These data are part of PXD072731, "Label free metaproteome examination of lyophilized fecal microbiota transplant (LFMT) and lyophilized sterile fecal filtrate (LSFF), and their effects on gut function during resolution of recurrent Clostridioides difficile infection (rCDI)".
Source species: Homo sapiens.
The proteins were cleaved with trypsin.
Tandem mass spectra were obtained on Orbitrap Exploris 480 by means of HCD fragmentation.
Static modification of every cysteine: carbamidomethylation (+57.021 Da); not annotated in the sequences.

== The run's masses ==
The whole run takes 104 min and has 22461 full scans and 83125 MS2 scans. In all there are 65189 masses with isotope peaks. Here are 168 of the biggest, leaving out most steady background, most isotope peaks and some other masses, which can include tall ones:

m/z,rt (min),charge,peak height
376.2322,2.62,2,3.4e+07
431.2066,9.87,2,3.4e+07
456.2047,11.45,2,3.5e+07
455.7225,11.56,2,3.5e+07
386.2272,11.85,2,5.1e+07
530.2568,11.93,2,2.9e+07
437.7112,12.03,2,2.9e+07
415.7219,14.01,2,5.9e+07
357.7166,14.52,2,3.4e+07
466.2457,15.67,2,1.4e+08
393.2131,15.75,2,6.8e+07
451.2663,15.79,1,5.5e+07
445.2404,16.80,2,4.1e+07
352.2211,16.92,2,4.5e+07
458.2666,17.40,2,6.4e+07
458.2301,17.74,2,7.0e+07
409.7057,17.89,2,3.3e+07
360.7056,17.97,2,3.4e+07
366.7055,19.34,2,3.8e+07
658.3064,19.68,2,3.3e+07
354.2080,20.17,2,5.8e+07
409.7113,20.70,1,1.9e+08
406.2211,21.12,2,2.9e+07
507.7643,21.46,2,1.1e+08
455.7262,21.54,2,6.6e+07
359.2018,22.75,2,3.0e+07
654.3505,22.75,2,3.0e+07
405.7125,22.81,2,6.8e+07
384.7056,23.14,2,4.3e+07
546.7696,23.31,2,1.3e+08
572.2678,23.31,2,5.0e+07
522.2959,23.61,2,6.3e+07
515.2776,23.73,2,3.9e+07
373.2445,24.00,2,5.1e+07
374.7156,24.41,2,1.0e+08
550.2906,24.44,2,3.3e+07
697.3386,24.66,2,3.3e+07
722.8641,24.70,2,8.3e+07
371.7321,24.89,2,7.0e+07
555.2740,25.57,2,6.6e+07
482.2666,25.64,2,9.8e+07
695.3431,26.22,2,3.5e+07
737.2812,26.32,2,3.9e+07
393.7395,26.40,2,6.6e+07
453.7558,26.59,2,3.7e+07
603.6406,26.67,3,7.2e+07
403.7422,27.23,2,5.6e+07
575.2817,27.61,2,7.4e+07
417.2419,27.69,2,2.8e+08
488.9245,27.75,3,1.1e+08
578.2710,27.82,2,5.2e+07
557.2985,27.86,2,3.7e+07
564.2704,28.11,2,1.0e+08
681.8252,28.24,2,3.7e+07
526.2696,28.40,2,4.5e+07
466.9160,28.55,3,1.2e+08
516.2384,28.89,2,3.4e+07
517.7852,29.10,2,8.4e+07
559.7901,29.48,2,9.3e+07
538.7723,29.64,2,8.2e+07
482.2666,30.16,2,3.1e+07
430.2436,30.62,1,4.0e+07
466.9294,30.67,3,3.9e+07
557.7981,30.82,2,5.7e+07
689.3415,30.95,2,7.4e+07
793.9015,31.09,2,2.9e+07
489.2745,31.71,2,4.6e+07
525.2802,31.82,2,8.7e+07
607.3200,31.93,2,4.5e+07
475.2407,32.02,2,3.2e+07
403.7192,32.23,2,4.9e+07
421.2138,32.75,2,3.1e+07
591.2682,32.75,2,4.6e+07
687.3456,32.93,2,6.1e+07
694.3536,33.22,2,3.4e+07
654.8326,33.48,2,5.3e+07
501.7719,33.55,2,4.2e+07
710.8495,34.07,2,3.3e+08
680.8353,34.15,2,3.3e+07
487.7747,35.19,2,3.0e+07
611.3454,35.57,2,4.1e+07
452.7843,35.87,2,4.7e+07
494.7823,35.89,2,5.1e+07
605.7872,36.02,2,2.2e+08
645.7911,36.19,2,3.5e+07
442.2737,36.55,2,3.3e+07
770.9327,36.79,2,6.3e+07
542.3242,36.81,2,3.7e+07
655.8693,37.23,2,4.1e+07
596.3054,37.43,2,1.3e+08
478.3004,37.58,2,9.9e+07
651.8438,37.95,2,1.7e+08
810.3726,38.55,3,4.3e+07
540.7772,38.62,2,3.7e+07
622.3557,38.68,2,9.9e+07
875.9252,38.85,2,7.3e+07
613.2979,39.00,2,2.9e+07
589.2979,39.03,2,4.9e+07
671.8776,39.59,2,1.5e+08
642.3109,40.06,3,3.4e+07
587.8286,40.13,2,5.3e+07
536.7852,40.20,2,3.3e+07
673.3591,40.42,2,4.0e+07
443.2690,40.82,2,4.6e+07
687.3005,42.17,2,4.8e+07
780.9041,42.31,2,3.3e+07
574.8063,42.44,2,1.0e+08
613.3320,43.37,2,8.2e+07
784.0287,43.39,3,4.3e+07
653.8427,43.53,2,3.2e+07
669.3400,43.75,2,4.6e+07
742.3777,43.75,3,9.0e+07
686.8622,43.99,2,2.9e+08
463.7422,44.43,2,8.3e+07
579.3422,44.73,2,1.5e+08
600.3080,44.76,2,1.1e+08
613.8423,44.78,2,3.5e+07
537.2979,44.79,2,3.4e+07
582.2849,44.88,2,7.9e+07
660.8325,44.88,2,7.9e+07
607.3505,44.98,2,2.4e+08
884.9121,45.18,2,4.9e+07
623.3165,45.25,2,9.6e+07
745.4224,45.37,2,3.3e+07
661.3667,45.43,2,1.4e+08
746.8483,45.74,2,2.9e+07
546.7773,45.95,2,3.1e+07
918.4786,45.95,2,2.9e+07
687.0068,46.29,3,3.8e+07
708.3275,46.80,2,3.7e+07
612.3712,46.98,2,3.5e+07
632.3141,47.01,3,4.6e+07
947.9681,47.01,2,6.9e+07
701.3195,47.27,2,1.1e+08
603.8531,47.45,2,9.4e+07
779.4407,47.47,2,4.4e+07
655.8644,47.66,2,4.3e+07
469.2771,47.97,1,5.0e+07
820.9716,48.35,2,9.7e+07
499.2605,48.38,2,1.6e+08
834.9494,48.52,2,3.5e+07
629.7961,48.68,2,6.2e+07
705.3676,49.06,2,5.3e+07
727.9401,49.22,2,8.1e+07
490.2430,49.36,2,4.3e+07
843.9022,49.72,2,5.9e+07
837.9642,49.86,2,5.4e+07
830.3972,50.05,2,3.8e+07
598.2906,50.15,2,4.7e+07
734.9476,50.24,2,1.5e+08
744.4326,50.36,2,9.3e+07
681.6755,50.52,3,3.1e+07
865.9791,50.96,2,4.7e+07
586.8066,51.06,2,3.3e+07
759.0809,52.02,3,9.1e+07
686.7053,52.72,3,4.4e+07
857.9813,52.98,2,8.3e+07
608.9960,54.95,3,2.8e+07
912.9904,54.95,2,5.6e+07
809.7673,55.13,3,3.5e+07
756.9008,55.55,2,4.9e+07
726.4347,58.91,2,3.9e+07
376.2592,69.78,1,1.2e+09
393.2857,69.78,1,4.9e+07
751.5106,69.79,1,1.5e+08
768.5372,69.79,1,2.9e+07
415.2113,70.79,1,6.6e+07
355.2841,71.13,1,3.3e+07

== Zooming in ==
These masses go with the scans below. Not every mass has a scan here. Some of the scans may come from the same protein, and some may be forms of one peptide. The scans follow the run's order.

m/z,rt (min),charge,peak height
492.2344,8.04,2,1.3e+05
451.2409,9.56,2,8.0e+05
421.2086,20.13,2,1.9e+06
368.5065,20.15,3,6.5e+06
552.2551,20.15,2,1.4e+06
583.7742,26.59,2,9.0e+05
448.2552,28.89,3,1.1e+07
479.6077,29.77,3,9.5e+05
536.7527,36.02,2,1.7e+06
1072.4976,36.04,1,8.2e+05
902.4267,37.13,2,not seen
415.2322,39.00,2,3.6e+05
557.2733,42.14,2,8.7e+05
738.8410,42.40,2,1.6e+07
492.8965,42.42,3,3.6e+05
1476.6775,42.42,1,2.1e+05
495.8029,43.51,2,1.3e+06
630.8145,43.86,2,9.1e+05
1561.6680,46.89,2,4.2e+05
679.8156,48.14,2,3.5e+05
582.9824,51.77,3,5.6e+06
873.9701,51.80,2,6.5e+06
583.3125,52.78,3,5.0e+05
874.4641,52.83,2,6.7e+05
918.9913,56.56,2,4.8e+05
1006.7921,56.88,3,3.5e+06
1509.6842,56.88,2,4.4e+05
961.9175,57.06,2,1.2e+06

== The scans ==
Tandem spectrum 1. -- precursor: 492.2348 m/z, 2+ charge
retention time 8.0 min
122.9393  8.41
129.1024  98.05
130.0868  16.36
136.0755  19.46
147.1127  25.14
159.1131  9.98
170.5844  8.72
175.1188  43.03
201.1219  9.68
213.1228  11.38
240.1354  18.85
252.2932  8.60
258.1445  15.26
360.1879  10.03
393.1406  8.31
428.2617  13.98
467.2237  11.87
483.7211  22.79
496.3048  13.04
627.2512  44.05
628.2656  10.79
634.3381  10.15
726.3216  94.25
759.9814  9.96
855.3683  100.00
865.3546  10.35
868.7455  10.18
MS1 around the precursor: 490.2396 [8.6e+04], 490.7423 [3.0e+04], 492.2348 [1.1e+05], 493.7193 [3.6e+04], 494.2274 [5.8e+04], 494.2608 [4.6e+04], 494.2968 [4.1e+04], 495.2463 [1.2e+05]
Ion assignments: 855.3683 [y6]; 726.3216 [y5]; 627.2512 [y4]; 175.1188 [y1]; 483.7211 [prec-NH3(2+)]; 136.0755 [imm(Y)]; 240.1354 [b2-H2O]; 258.1445 [b2]; 467.2237 [y3]
Putative peptide: KEVCYER
Confidence: very high
Could also be: none found

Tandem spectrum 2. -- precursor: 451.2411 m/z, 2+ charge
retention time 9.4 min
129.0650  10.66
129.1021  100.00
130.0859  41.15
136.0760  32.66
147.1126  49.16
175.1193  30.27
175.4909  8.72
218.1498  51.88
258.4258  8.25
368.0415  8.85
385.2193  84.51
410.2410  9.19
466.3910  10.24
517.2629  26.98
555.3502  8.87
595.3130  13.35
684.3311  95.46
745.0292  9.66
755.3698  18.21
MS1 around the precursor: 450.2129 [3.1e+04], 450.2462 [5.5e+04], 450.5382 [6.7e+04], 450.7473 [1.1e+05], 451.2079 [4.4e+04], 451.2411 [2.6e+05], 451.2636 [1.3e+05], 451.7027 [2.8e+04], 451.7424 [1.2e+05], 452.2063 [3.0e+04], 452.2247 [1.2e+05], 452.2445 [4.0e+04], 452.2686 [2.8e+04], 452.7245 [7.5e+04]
Ion assignments: 129.1021 [y1-H2O]; 684.3311 [b6]; 385.2193 [b3]; 218.1498 [y2]; 147.1126 [y1]; 130.0859 [y1-NH3]; 517.2629 [y5]; 755.3698 [b7]
Putative peptide: RLDPSDAK
Confidence: moderate
Could also be: none found

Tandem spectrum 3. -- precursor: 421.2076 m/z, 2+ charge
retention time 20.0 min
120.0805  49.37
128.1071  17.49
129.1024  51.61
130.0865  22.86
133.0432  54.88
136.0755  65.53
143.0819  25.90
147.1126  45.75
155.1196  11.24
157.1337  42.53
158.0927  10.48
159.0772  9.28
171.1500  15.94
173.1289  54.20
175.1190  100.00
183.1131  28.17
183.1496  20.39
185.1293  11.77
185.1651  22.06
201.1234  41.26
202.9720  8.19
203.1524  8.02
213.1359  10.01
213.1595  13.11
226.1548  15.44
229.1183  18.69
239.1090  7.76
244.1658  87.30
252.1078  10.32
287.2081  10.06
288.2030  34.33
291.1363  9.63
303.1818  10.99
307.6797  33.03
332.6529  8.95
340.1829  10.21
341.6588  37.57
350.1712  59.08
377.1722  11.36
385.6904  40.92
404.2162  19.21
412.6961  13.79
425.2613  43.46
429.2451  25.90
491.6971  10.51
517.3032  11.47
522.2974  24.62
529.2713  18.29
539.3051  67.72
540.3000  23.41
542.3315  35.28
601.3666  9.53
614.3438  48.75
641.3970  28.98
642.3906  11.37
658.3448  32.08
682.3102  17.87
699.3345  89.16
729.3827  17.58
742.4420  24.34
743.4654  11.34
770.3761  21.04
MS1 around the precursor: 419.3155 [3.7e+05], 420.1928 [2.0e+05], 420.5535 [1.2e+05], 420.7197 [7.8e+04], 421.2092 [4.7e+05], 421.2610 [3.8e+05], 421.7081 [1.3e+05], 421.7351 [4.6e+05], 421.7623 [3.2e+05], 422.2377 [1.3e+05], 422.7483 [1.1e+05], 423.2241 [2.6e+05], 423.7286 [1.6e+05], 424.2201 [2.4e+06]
Ion assignments: 175.1190 [y1]; 699.3345 [y5]; 539.3051 [y4]; 350.1712 [y5(2+)]; 133.0432 [imm(C(cam))]; 425.2613 [y3]; 385.6904 [y6(2+)]; 341.6588 [y5-NH3(2+)]; 288.2030 [y2]; 143.0819 [b2]; 770.3761 [y6]; 682.3102 [y5-NH3]; 412.6961 [prec-NH3(2+)]; 158.0927 [y1-NH3]
Putative peptide: AACNHLR
Confidence: very high
Could also be: none found

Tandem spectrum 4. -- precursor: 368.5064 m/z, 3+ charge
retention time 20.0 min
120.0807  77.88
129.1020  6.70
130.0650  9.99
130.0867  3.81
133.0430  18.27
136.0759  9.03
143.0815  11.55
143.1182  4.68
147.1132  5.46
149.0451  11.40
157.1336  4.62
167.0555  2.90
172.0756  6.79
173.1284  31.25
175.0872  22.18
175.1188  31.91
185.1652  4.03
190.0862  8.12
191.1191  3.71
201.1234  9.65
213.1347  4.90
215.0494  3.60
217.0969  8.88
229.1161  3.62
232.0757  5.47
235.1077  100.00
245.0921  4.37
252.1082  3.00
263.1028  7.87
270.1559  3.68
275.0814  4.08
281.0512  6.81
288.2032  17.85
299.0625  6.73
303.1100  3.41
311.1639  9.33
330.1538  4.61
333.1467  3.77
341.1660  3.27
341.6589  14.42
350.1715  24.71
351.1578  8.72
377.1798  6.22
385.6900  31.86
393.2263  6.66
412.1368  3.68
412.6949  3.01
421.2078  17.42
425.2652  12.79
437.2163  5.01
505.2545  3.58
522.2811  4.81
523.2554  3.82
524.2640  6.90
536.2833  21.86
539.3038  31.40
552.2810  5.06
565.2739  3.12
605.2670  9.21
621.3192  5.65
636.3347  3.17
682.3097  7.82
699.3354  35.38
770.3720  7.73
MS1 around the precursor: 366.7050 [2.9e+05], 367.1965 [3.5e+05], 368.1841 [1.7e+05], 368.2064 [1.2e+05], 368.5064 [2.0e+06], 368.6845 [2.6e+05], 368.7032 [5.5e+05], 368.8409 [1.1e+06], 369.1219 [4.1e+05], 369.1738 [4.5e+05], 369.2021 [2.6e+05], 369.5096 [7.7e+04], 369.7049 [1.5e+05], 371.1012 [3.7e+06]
Relative to scan 3, the neutral mass is about 262.10 Da heavier. The two peak together, so the shorter may have broken off the longer in the ion source. Shared peaks include that scan's y1, y2, y3, y4, y5, y5(2+), y6 and y6(2+).
Ion assignments: 235.1077 [a2]; 120.0807 [imm(F)]; 699.3354 [y5]; 175.1188 [y1]; 385.6900 [y6(2+)]; 539.3038 [y4]; 350.1715 [y5(2+)]; 133.0430 [imm(C(cam))]; 288.2032 [y2]; 421.2078 [y7(2+)]; 341.6589 [y5-NH3(2+)]; 425.2652 [y3]; 143.0815 [AA internal]; 263.1028 [b2]; 682.3097 [y5-NH3]; 770.3720 [y6]; 377.1798 [y6-NH3(2+)]; 232.0757 [AC internal]; 213.1347 [y3(2+)]; 522.2811 [y4-NH3]; 245.0921 [b2-H2O]; 275.0814 [CN internal]; 270.1559 [y4(2+)]; 412.1368 [CNH internal]; 303.1100 [AAC internal]; 412.6949 [y7-NH3(2+)]; 252.1082 [NH internal]
Putative peptide: DFAACNHLR
Confidence: very high
Could also be: none found

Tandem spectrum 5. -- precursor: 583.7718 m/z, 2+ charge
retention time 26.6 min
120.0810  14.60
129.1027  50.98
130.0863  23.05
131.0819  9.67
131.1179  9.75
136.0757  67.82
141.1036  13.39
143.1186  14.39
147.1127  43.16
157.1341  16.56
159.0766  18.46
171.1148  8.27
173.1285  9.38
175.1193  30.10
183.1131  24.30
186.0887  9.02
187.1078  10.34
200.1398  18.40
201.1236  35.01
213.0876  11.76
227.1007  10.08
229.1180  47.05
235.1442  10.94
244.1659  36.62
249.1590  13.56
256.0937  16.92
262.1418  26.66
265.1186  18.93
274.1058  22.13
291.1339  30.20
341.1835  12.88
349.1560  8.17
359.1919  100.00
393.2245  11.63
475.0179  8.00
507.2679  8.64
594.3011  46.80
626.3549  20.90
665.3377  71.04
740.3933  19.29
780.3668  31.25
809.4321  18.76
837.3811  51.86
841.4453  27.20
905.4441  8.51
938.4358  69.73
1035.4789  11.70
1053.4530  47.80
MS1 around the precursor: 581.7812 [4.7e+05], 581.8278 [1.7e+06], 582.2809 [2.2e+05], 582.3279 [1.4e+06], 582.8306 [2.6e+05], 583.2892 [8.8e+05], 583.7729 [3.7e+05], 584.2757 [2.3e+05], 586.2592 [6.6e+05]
Ion assignments: 665.3377 [y6]; 938.4358 [y9]; 837.3811 [y8]; 1053.4530 [y10]; 229.1180 [b2]; 594.3011 [y5]; 201.1236 [a2]; 780.3668 [y7]; 175.1193 [y1]; 274.1058 [DTG internal]; 256.0937 [DTG-H2O internal]; 120.0810 [imm(F)]; 393.2245 [y3]; 507.2679 [y4]
Putative peptide: LDTGDASNFAR
Confidence: high
Could also be: none found

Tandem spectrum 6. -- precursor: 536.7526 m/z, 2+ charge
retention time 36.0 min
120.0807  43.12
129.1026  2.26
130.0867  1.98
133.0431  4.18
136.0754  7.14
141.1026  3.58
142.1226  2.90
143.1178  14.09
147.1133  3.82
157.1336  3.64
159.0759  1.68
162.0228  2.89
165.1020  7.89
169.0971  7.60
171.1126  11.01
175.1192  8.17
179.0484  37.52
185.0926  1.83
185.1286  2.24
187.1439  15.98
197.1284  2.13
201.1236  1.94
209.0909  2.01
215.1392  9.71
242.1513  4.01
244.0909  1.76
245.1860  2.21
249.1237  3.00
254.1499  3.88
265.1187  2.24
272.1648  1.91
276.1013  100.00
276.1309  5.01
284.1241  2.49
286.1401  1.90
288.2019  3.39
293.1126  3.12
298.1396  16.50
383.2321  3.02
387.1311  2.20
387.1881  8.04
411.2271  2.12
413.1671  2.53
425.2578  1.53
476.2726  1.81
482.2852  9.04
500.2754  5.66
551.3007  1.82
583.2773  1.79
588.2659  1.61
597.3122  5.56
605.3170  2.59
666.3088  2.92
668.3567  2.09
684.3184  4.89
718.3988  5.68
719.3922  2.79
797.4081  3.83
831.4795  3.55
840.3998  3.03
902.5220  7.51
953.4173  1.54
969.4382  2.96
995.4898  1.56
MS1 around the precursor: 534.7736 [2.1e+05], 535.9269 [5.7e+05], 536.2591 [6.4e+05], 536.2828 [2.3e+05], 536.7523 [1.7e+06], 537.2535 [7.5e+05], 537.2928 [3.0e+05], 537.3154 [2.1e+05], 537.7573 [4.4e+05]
Ion assignments: 276.1013 [y2]; 179.0484 [y1]; 298.1396 [PAE internal]; 187.1439 [a2]; 143.1178 [GL-CO internal]; 171.1126 [GL internal]; 215.1392 [b2]; 387.1881 [TGLD internal]; 169.0971 [PA internal]; 500.2754 [b5]; 133.0431 [imm(C(cam))]; 254.1499 [b3-H2O]; 797.4081 [b8]; 141.1026 [PA-CO internal]; 413.1671 [DPAE internal]; 284.1241 [DPA internal]; 387.1311 [y3-H2O]; 197.1284 [b2-H2O]; 668.3567 [b7]; 272.1648 [b3]; 286.1401 [GLD internal]; 159.0759 [TG internal]
Putative peptide: ITGLDPAEPC
Confidence: very high
Could also be: none found

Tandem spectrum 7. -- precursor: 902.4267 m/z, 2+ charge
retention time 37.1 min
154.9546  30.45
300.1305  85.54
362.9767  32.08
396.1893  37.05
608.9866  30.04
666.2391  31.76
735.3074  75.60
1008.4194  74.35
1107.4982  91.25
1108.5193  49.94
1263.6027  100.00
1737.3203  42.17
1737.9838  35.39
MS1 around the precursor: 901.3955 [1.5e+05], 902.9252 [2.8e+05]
Ion assignments: 1263.6027 [y12]; 1107.4982 [y10]; 300.1305 [b3]; 735.3074 [y7]; 1008.4194 [y9]; 396.1893 [b4-NH3]
Putative peptide: NGQLQGVVSWGDGCAQK
Confidence: high
Could also be: none found

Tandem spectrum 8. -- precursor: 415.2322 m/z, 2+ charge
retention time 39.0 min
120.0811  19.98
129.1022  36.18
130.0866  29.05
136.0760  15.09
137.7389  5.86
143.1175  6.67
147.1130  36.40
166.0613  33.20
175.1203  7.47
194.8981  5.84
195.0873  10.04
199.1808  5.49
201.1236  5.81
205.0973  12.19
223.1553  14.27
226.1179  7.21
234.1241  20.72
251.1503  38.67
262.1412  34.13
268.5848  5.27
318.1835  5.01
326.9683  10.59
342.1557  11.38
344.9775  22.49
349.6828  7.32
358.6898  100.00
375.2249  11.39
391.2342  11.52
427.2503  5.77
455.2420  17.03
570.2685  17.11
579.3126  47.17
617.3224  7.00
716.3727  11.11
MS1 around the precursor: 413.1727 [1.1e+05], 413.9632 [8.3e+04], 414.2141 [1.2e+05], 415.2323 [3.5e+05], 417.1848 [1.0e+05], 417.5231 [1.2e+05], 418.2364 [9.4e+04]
Ion assignments: 358.6898 [y6(2+)]; 579.3126 [y5]; 251.1503 [b2]; 147.1130 [y1]; 129.1022 [y1-H2O]; 262.1412 [y2]; 130.0866 [y1-NH3]; 120.0811 [imm(F)]; 455.2420 [b4]; 223.1553 [a2]; 205.0973 [GF internal]; 375.2249 [y3]; 342.1557 [HGF internal]; 716.3727 [y6]; 195.0873 [HG internal]; 349.6828 [y6-H2O(2+)]; 318.1835 [GFI internal]
Putative peptide: IHGFIDK
Confidence: high
Could also be: IHGFLDK [very low]

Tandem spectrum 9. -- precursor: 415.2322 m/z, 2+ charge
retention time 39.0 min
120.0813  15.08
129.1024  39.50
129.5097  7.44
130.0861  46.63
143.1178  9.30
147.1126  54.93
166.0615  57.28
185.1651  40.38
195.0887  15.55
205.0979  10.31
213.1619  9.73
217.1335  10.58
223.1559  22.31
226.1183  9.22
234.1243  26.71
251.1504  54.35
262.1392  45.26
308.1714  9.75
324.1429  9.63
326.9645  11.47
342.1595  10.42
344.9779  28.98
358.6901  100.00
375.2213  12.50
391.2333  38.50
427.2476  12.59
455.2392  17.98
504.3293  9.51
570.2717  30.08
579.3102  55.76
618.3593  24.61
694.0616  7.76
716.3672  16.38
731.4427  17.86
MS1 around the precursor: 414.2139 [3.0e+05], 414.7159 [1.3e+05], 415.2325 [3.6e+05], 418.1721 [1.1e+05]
The same precursor as scan 8 and at about the same time. Recurring here: that scan's b2, b4, y1, y2, y3, y5, y6 and y6(2+).
Ion assignments: 358.6901 [y6(2+)]; 579.3102 [y5]; 147.1126 [y1]; 251.1504 [b2]; 130.0861 [y1-NH3]; 262.1392 [y2]; 129.1024 [y1-H2O]; 223.1559 [a2]; 455.2392 [b4]; 716.3672 [y6]; 195.0887 [HG internal]; 120.0813 [imm(F)]; 427.2476 [a4]; 375.2213 [y3]; 205.0979 [GF internal]; 308.1714 [b3]
Putative peptide: IHGFIDK
Confidence: high
Could also be: IHGFLDK [very low]

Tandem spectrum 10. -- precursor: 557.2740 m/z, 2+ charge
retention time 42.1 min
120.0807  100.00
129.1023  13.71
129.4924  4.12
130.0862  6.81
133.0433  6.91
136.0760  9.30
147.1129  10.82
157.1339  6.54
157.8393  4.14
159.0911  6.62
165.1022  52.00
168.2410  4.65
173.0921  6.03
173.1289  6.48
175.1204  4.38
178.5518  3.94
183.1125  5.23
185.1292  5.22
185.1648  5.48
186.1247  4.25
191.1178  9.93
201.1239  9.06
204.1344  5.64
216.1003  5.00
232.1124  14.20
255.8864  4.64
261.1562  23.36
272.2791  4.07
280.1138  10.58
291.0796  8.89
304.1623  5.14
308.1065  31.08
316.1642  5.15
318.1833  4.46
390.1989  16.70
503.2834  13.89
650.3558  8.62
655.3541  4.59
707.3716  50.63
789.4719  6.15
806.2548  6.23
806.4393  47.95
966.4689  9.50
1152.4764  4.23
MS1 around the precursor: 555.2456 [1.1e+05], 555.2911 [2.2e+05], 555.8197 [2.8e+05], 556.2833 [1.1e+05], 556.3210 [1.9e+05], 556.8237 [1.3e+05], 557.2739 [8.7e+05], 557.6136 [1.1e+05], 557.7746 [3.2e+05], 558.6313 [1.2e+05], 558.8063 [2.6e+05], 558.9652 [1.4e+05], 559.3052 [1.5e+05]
Ion assignments: 120.0807 [imm(F)]; 707.3716 [y7]; 806.4393 [y8]; 308.1065 [b2]; 261.1562 [y3]; 390.1989 [y4]; 503.2834 [y5]; 129.1023 [y1-H2O]; 147.1129 [y1]; 280.1138 [a2]; 966.4689 [y9]; 650.3558 [y6]; 133.0433 [imm(C(cam))]; 130.0862 [y1-NH3]; 204.1344 [y2]; 318.1833 [GFL internal]; 186.1247 [y2-H2O]
Putative peptide: FCVGFLEGGK
Confidence: very high
Could also be: none found

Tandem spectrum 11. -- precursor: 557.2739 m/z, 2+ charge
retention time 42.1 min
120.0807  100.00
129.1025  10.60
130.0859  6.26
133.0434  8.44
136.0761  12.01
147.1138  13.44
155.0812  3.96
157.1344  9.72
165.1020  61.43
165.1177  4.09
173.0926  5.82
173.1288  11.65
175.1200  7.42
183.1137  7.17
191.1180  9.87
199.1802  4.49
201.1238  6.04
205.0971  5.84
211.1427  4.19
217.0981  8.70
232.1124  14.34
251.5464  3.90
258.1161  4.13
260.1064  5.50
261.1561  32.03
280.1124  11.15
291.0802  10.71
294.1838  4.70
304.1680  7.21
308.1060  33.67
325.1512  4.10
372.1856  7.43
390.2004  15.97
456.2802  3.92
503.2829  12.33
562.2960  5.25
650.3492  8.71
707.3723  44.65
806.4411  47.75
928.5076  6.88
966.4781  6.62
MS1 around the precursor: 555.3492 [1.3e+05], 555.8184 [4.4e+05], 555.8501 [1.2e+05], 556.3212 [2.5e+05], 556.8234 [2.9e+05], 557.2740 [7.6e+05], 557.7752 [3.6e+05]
The same precursor as scan 10 and at about the same time. The peaks in common include scan 10's y1, y3, y4, y5, y6, y7, y8 and y9.
Ion assignments: 120.0807 [imm(F)]; 806.4411 [y8]; 707.3723 [y7]; 308.1060 [b2]; 261.1561 [y3]; 390.2004 [y4]; 232.1124 [CV-CO internal]; 147.1138 [y1]; 503.2829 [y5]; 280.1124 [a2]; 129.1025 [y1-H2O]; 650.3492 [y6]; 133.0434 [imm(C(cam))]; 372.1856 [y4-H2O]; 304.1680 [VGF internal]; 966.4781 [y9]; 130.0859 [y1-NH3]; 205.0971 [GF internal]; 260.1064 [CV internal]
Putative peptide: FCVGFLEGGK
Confidence: very high
Could also be: none found

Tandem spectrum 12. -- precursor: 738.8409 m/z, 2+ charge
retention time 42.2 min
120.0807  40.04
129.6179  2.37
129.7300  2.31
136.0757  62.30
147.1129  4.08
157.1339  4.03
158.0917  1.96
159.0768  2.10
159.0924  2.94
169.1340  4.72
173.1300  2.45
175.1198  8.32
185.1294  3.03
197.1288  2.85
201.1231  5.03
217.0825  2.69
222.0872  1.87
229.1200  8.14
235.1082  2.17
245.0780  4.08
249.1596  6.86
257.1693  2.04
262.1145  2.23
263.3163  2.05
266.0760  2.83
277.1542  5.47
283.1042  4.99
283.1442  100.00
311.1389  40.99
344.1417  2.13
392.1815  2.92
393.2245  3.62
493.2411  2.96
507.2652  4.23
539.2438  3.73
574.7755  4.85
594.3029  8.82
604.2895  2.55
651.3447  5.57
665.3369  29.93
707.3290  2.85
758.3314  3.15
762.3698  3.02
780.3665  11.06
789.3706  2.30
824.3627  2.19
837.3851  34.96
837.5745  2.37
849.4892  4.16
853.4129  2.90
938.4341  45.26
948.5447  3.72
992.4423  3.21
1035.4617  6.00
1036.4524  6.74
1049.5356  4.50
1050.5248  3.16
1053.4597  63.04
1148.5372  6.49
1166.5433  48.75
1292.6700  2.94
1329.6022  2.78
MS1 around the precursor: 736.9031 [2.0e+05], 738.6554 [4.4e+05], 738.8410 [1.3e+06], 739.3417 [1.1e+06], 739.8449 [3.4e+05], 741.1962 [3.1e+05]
Compared with scan 5, the neutral mass is about 310.14 Da heavier. Recurring here: that scan's y3, y4, y5, y6, y7, y8, y9 and y10. Shifted by that mass: that scan's b2 to 539.2438 (b4 here).
Ion assignments: 283.1442 [a2]; 1053.4597 [y10]; 136.0757 [imm(Y)]; 1166.5433 [y11]; 938.4341 [y9]; 311.1389 [b2]; 120.0807 [imm(F)]; 837.3851 [y8]; 665.3369 [y6]; 780.3665 [y7]; 594.3029 [y5]; 175.1198 [y1]; 229.1200 [LD internal]; 249.1596 [YL-CO internal]; 1148.5372 [y11-H2O]; 277.1542 [YL internal]; 201.1231 [LD-CO internal]; 574.7755 [y11-H2O(2+)]; 507.2652 [y4]; 539.2438 [b4]; 393.2245 [y3]; 392.1815 [YLD internal]; 1329.6022 [y12]; 217.0825 [DT internal]; 159.0768 [TG internal]; 158.0917 [y1-NH3]
Putative peptide: FYLDTGDASNFAR
Confidence: very high
Could also be: none found

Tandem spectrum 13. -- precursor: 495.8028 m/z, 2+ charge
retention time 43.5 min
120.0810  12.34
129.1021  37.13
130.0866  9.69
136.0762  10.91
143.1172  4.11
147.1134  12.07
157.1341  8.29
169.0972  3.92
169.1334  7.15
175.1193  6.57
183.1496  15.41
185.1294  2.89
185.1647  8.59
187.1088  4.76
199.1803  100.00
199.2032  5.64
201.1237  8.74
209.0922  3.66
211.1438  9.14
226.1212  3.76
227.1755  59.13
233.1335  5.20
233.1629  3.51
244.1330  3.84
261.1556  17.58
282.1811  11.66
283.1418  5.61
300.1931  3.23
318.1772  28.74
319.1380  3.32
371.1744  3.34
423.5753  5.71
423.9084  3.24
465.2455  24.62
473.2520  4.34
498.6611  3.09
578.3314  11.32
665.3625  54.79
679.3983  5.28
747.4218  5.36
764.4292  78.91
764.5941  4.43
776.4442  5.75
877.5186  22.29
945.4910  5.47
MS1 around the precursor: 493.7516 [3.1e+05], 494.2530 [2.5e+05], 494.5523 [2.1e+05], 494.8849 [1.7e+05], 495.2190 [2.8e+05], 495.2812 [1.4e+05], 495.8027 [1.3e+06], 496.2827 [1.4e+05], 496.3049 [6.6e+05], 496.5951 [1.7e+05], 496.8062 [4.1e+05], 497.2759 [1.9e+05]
Ion assignments: 199.1803 [a2]; 764.4292 [y7]; 227.1755 [b2]; 665.3625 [y6]; 129.1021 [y1-H2O]; 318.1772 [y3]; 465.2455 [y4]; 877.5186 [y8]; 261.1556 [y2]; 120.0810 [imm(F)]; 147.1134 [y1]; 282.1811 [LVS-H2O internal]; 578.3314 [y5]; 130.0866 [y1-NH3]; 201.1237 [SL internal]; 187.1088 [VS internal]; 169.0972 [VS-H2O internal]; 319.1380 [FGN internal]; 300.1931 [LVS internal]
Putative peptide: ILVSLFGNK
Confidence: very high
Could also be: none found

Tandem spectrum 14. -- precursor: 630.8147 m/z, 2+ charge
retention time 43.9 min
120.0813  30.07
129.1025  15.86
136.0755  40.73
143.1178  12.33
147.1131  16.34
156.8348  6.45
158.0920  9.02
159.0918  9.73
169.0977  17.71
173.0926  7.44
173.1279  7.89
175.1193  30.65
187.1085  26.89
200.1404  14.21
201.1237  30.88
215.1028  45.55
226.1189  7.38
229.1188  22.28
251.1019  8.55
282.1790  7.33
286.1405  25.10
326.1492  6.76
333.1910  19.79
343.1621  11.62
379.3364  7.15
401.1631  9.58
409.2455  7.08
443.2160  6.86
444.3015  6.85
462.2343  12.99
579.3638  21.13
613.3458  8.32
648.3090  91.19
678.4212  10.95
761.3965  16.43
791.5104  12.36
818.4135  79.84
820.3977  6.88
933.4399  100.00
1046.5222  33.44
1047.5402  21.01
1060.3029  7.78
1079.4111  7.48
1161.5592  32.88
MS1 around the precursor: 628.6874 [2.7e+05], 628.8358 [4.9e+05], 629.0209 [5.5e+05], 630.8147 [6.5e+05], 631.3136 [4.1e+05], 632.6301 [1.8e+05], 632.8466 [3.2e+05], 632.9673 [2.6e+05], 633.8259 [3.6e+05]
Ion assignments: 933.4399 [y8]; 648.3090 [y5]; 818.4135 [y7]; 215.1028 [b2]; 1046.5222 [y9]; 1161.5592 [y10]; 201.1237 [DI-CO internal]; 175.1193 [y1]; 187.1085 [a2]; 286.1405 [IDG internal]; 229.1188 [DI internal]; 333.1910 [y3]; 761.3965 [y6]; 462.2343 [y4]; 159.0918 [imm(W)]; 158.0920 [y1-NH3]; 443.2160 [b4]
Putative peptide: VDIDGIWEGTR
Confidence: very high
Could also be: none found

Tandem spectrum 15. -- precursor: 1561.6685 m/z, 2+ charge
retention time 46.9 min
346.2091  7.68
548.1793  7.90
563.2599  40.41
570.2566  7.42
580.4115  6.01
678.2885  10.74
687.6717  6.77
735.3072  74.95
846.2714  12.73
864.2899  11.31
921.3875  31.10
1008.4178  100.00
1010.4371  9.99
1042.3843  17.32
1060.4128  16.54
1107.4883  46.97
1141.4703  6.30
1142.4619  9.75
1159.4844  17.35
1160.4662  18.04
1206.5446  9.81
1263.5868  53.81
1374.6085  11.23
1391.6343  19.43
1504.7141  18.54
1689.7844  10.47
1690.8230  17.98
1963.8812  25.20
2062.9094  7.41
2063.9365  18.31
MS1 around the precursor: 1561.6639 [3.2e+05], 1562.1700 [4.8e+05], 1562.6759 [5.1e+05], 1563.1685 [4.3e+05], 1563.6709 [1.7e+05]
Compared with scan 7, this peptide measures about 1318.48 Da heavier. Shared peaks include scan 7's y7, y9, y10 and y12.
Ion assignments: 1008.4178 [y9]; 735.3072 [y7]; 1263.5868 [y12]; 1107.4883 [y10]; 563.2599 [y5]; 921.3875 [y8]; 1963.8812 [y18]; 1391.6343 [y13]; 1504.7141 [y14]; 1159.4844 [b12]; 1042.3843 [b11-H2O]; 1060.4128 [b11]; 846.2714 [b9-H2O]; 864.2899 [b9]; 1374.6085 [y13-NH3]; 678.2885 [y6]; 1689.7844 [y16]; 1206.5446 [y11]; 1142.4619 [b12-NH3]; 548.1793 [b5]; 346.2091 [y3]; 2062.9094 [y19]; 1141.4703 [b12-H2O]
Putative peptide: DSCQGDSGGPVVCNGQLQGVVSWGDGCAQK
Confidence: very high
Could also be: none found

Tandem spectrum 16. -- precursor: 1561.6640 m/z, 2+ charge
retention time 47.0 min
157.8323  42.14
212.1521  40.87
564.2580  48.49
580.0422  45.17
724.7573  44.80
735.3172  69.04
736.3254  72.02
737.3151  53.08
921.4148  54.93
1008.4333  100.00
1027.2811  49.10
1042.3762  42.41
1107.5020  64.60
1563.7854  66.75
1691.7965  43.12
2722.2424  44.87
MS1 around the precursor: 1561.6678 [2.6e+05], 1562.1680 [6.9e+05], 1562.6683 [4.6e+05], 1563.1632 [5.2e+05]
Same precursor as scan 15 and at about the same time. The peaks in common include scan 15's y7, y9 and y10.
Ion assignments: 1008.4333 [y9]; 735.3172 [y7]; 1107.5020 [y10]; 1042.3762 [b11-H2O]
Putative peptide: DSCQGDSGGPVVCNGQLQGVVSWGDGCAQK
Confidence: low
Could also be: none found

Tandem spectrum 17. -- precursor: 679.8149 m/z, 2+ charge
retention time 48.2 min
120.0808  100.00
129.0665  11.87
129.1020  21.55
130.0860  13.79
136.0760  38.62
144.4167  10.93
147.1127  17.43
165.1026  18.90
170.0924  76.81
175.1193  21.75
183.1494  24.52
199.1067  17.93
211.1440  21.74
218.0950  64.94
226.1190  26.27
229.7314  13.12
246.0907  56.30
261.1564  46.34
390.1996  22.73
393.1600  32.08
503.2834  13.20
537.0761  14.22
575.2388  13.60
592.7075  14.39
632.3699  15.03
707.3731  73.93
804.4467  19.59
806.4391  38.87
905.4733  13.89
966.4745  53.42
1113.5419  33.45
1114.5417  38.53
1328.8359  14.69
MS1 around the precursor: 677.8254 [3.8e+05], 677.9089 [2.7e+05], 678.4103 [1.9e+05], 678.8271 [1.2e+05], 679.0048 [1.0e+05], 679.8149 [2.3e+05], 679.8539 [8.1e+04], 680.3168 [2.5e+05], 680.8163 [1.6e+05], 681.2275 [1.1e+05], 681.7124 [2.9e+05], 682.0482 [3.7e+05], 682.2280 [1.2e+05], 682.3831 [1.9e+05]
Against scan 10, this peptide measures about 245.08 Da heavier. Shared peaks include that scan's y1, y3, y4, y5, y7, y8 and y9.
Ion assignments: 120.0808 [imm(F)]; 707.3731 [y7]; 218.0950 [a2]; 246.0907 [b2]; 966.4745 [y9]; 261.1564 [y3]; 806.4391 [y8]; 1114.5417 [y10 isotope]; 1113.5419 [y10]; 393.1600 [b3]; 390.1996 [y4]; 129.1020 [y1-H2O]; 147.1127 [y1]; 130.0860 [y1-NH3]; 503.2834 [y5]
Putative peptide: NMFCVGFLEGGK
Confidence: very high
Could also be: none found

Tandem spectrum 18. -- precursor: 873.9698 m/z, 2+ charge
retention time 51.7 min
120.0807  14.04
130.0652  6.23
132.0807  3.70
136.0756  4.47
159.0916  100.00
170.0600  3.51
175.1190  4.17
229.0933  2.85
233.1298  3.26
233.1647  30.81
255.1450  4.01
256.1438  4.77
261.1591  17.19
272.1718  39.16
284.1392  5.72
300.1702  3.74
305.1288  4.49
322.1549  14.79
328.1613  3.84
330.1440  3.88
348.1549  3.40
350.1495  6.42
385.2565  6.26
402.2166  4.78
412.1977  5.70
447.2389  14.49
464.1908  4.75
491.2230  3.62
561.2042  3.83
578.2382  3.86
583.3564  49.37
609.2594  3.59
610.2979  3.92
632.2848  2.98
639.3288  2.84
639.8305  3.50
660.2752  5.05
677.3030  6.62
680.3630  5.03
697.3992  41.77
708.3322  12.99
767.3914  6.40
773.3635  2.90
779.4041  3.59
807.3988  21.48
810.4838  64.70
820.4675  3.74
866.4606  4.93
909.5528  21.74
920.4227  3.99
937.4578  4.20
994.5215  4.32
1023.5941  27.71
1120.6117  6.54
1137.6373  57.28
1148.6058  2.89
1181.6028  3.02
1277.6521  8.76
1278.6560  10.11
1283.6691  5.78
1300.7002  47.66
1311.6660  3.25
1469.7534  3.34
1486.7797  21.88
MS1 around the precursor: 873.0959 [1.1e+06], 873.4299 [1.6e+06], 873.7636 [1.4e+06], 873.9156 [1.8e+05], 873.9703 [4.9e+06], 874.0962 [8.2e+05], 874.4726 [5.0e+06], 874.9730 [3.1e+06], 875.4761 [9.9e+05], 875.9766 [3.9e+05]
Ion assignments: 159.0916 [imm(W)]; 810.4838 [y7]; 1137.6373 [y10]; 583.3564 [y5]; 1300.7002 [y11]; 697.3992 [y6]; 272.1718 [y2]; 233.1647 [a2]; 1023.5941 [y9]; 1486.7797 [y12]; 909.5528 [y8]; 261.1591 [b2]; 322.1549 [WY-CO internal]; 447.2389 [b3]; 120.0807 [imm(F)]; 1120.6117 [y10-NH3]; 350.1495 [WY internal]; 385.2565 [y3]; 1283.6691 [y11-NH3]; 464.1908 [WYN internal]; 136.0756 [imm(Y)]; 937.4578 [b7]; 175.1190 [y1]; 255.1450 [y2-NH3]; 920.4227 [b7-NH3]; 610.2979 [b4]; 578.2382 [WYNN internal]; 328.1613 [NNV internal]; 300.1702 [IW internal]; 491.2230 [YNNV internal]; 1469.7534 [y12-NH3]; 229.0933 [NN internal]
Putative peptide: FIWYNNVINPTLPR
Confidence: very high
Could also be: none found

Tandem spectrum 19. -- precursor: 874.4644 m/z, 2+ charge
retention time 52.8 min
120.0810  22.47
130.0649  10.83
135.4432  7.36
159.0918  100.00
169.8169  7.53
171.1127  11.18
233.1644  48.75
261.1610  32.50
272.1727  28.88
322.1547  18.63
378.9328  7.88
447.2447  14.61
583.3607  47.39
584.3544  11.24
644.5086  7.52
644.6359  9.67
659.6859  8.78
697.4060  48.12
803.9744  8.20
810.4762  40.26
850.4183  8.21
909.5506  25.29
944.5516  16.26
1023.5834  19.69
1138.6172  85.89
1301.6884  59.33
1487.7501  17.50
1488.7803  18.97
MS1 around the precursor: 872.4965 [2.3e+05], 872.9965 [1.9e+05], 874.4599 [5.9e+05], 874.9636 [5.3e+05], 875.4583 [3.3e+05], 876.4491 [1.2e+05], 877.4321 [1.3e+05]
Against scan 18, this peptide measures about 0.99 Da heavier. Recurring here: that scan's b2, b3, y2, y5, y6, y7, y8 and y9. Shifted by that mass: that scan's y10 to 1138.6172, y11 to 1301.6884, y12 to 1487.7501.
Ion assignments: 159.0918 [imm(W)]; 1138.6172 [y10]; 1301.6884 [y11]; 233.1644 [a2]; 697.4060 [y6]; 583.3607 [y5]; 810.4762 [y7]; 261.1610 [b2]; 272.1727 [y2]; 909.5506 [y8]; 120.0810 [imm(F)]; 1023.5834 [y9]; 1487.7501 [y12]; 447.2447 [b3]
Putative peptide: FIWYN[+0.9840]NVINPTLPR
Confidence: high
Could also be: FIWYNN[+0.9840]VINPTLPR [very low]

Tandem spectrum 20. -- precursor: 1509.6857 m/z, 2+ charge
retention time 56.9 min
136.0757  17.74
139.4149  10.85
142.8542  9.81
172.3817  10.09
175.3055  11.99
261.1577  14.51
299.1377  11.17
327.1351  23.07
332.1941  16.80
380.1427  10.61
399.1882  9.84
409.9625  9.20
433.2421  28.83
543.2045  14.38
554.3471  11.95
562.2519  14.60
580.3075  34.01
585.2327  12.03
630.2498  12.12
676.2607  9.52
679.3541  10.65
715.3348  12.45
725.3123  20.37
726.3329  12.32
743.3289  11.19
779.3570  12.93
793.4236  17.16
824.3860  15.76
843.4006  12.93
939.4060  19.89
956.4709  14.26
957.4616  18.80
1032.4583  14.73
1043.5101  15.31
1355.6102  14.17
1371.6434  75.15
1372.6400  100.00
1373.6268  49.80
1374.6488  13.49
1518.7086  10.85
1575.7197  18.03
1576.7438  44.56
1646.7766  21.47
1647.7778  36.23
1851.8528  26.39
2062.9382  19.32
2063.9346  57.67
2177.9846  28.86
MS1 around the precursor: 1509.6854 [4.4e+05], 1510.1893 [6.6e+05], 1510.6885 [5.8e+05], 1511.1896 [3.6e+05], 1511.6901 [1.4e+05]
Ion assignments: 1372.6400 [y12 isotope]; 1371.6434 [y12]; 1647.7778 [y15 isotope]; 580.3075 [y5]; 433.2421 [y4]; 327.1351 [b2]; 1646.7766 [y15]; 725.3123 [b6-H2O]; 939.4060 [b8-NH3]; 2062.9382 [y19]; 1575.7197 [y14]; 136.0757 [imm(Y)]; 793.4236 [y7]; 332.1941 [y3]; 824.3860 [b7-H2O]; 1043.5101 [y9]; 261.1577 [y2]; 543.2045 [b4]; 956.4709 [y8]; 779.3570 [y14-H2O(2+)]; 715.3348 [a6]; 630.2498 [b5]; 743.3289 [b6]; 299.1377 [a2]; 1518.7086 [y13]
Putative peptide: YYTDSIVNPDGFAGFPCASYNVFTANK
Confidence: very high
Could also be: none found

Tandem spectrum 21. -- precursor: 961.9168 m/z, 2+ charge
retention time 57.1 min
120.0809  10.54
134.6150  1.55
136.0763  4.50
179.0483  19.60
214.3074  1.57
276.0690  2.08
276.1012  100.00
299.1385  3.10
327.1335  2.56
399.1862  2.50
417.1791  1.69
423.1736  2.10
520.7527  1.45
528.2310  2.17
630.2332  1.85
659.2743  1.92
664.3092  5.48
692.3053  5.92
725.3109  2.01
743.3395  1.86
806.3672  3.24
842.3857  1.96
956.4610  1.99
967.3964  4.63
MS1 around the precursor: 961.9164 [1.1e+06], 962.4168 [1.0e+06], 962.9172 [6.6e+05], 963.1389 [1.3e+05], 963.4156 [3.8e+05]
Against scan 20, this peptide measures about 1095.54 Da lighter. The peaks in common include scan 20's b2 and b6. Shifted by that mass: that scan's y12 to 276.1012 (y2 here), y13 to 423.1736 (y3 here), y19 to 967.3964 (y9 here).
Ion assignments: 276.1012 [y2]; 179.0483 [y1]; 120.0809 [imm(F)]; 967.3964 [y9]; 136.0763 [imm(Y)]; 299.1385 [a2]; 327.1335 [b2]; 423.1736 [y3]; 725.3109 [b6-H2O]; 842.3857 [b7]; 743.3395 [b6]; 630.2332 [b5]; 417.1791 [PDGF internal]
Putative peptide: YYTDSIVNPDGFAGFPC
Confidence: very high
Could also be: none found

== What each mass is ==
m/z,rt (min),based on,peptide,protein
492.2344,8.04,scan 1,KEVCYER,PNLIP (or a close relative)
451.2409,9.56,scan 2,RLDPSDAK (uncertain),"PNLIP, if the peptide is right"
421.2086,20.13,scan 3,AACNHLR,PNLIP
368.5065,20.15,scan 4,DFAACNHLR,PNLIP
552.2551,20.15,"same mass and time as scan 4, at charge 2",DFAACNHLR,PNLIP
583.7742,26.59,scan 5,LDTGDASNFAR,PNLIP
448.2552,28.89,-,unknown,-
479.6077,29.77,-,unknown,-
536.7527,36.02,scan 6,ITGLDPAEPC,PNLIP
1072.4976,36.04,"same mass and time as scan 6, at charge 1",ITGLDPAEPC,PNLIP
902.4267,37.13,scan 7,NGQLQGVVSWGDGCAQK,PRSS1
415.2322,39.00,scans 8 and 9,IHGFIDK,PNLIP (or a close relative)
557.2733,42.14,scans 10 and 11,FCVGFLEGGK,PRSS1 (or a close relative)
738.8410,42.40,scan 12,FYLDTGDASNFAR,PNLIP
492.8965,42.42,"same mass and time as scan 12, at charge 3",FYLDTGDASNFAR,PNLIP
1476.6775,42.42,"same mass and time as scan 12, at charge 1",FYLDTGDASNFAR,PNLIP
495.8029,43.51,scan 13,ILVSLFGNK,PNLIP
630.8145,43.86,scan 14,VDIDGIWEGTR,PNLIP
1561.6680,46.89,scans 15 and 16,DSCQGDSGGPVVCNGQLQGVVSWGDGCAQK,PRSS1
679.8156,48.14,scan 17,NMFCVGFLEGGK,PRSS1 (or a close relative)
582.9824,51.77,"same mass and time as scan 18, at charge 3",FIWYNNVINPTLPR,PNLIP
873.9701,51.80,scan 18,FIWYNNVINPTLPR,PNLIP
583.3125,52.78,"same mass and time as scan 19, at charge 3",FIWYN[+0.9840]NVINPTLPR (site uncertain),PNLIP
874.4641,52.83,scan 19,FIWYN[+0.9840]NVINPTLPR (site uncertain),PNLIP
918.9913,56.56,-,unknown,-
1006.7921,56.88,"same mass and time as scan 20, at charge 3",YYTDSIVNPDGFAGFPCASYNVFTANK,PNLIP
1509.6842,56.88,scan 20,YYTDSIVNPDGFAGFPCASYNVFTANK,PNLIP
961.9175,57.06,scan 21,YYTDSIVNPDGFAGFPC,PNLIP

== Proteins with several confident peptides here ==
- Scans 1, 3, 4, 5, 6, 8, 9, 12, 13, 14, 18, 19, 20 and 21: 12 peptides of Pancreatic triacylglycerol lipase (PNLIP, P16233). These scans cover residues 17-23, 91-97, 189-198, 263-282, 286-312, 342-354, 372-380 and 417-430 of its 465 residues. 2 of the peptides could also come from a close relative. Scan 2 may belong here too.
- Scans 7, 10, 11, 15 and 17: 4 peptides of Serine protease 1 (PRSS1, P07477). These scans cover residues 182-223 of its 247 residues. 2 of the peptides could also come from a close relative. Scan 16 may belong here too.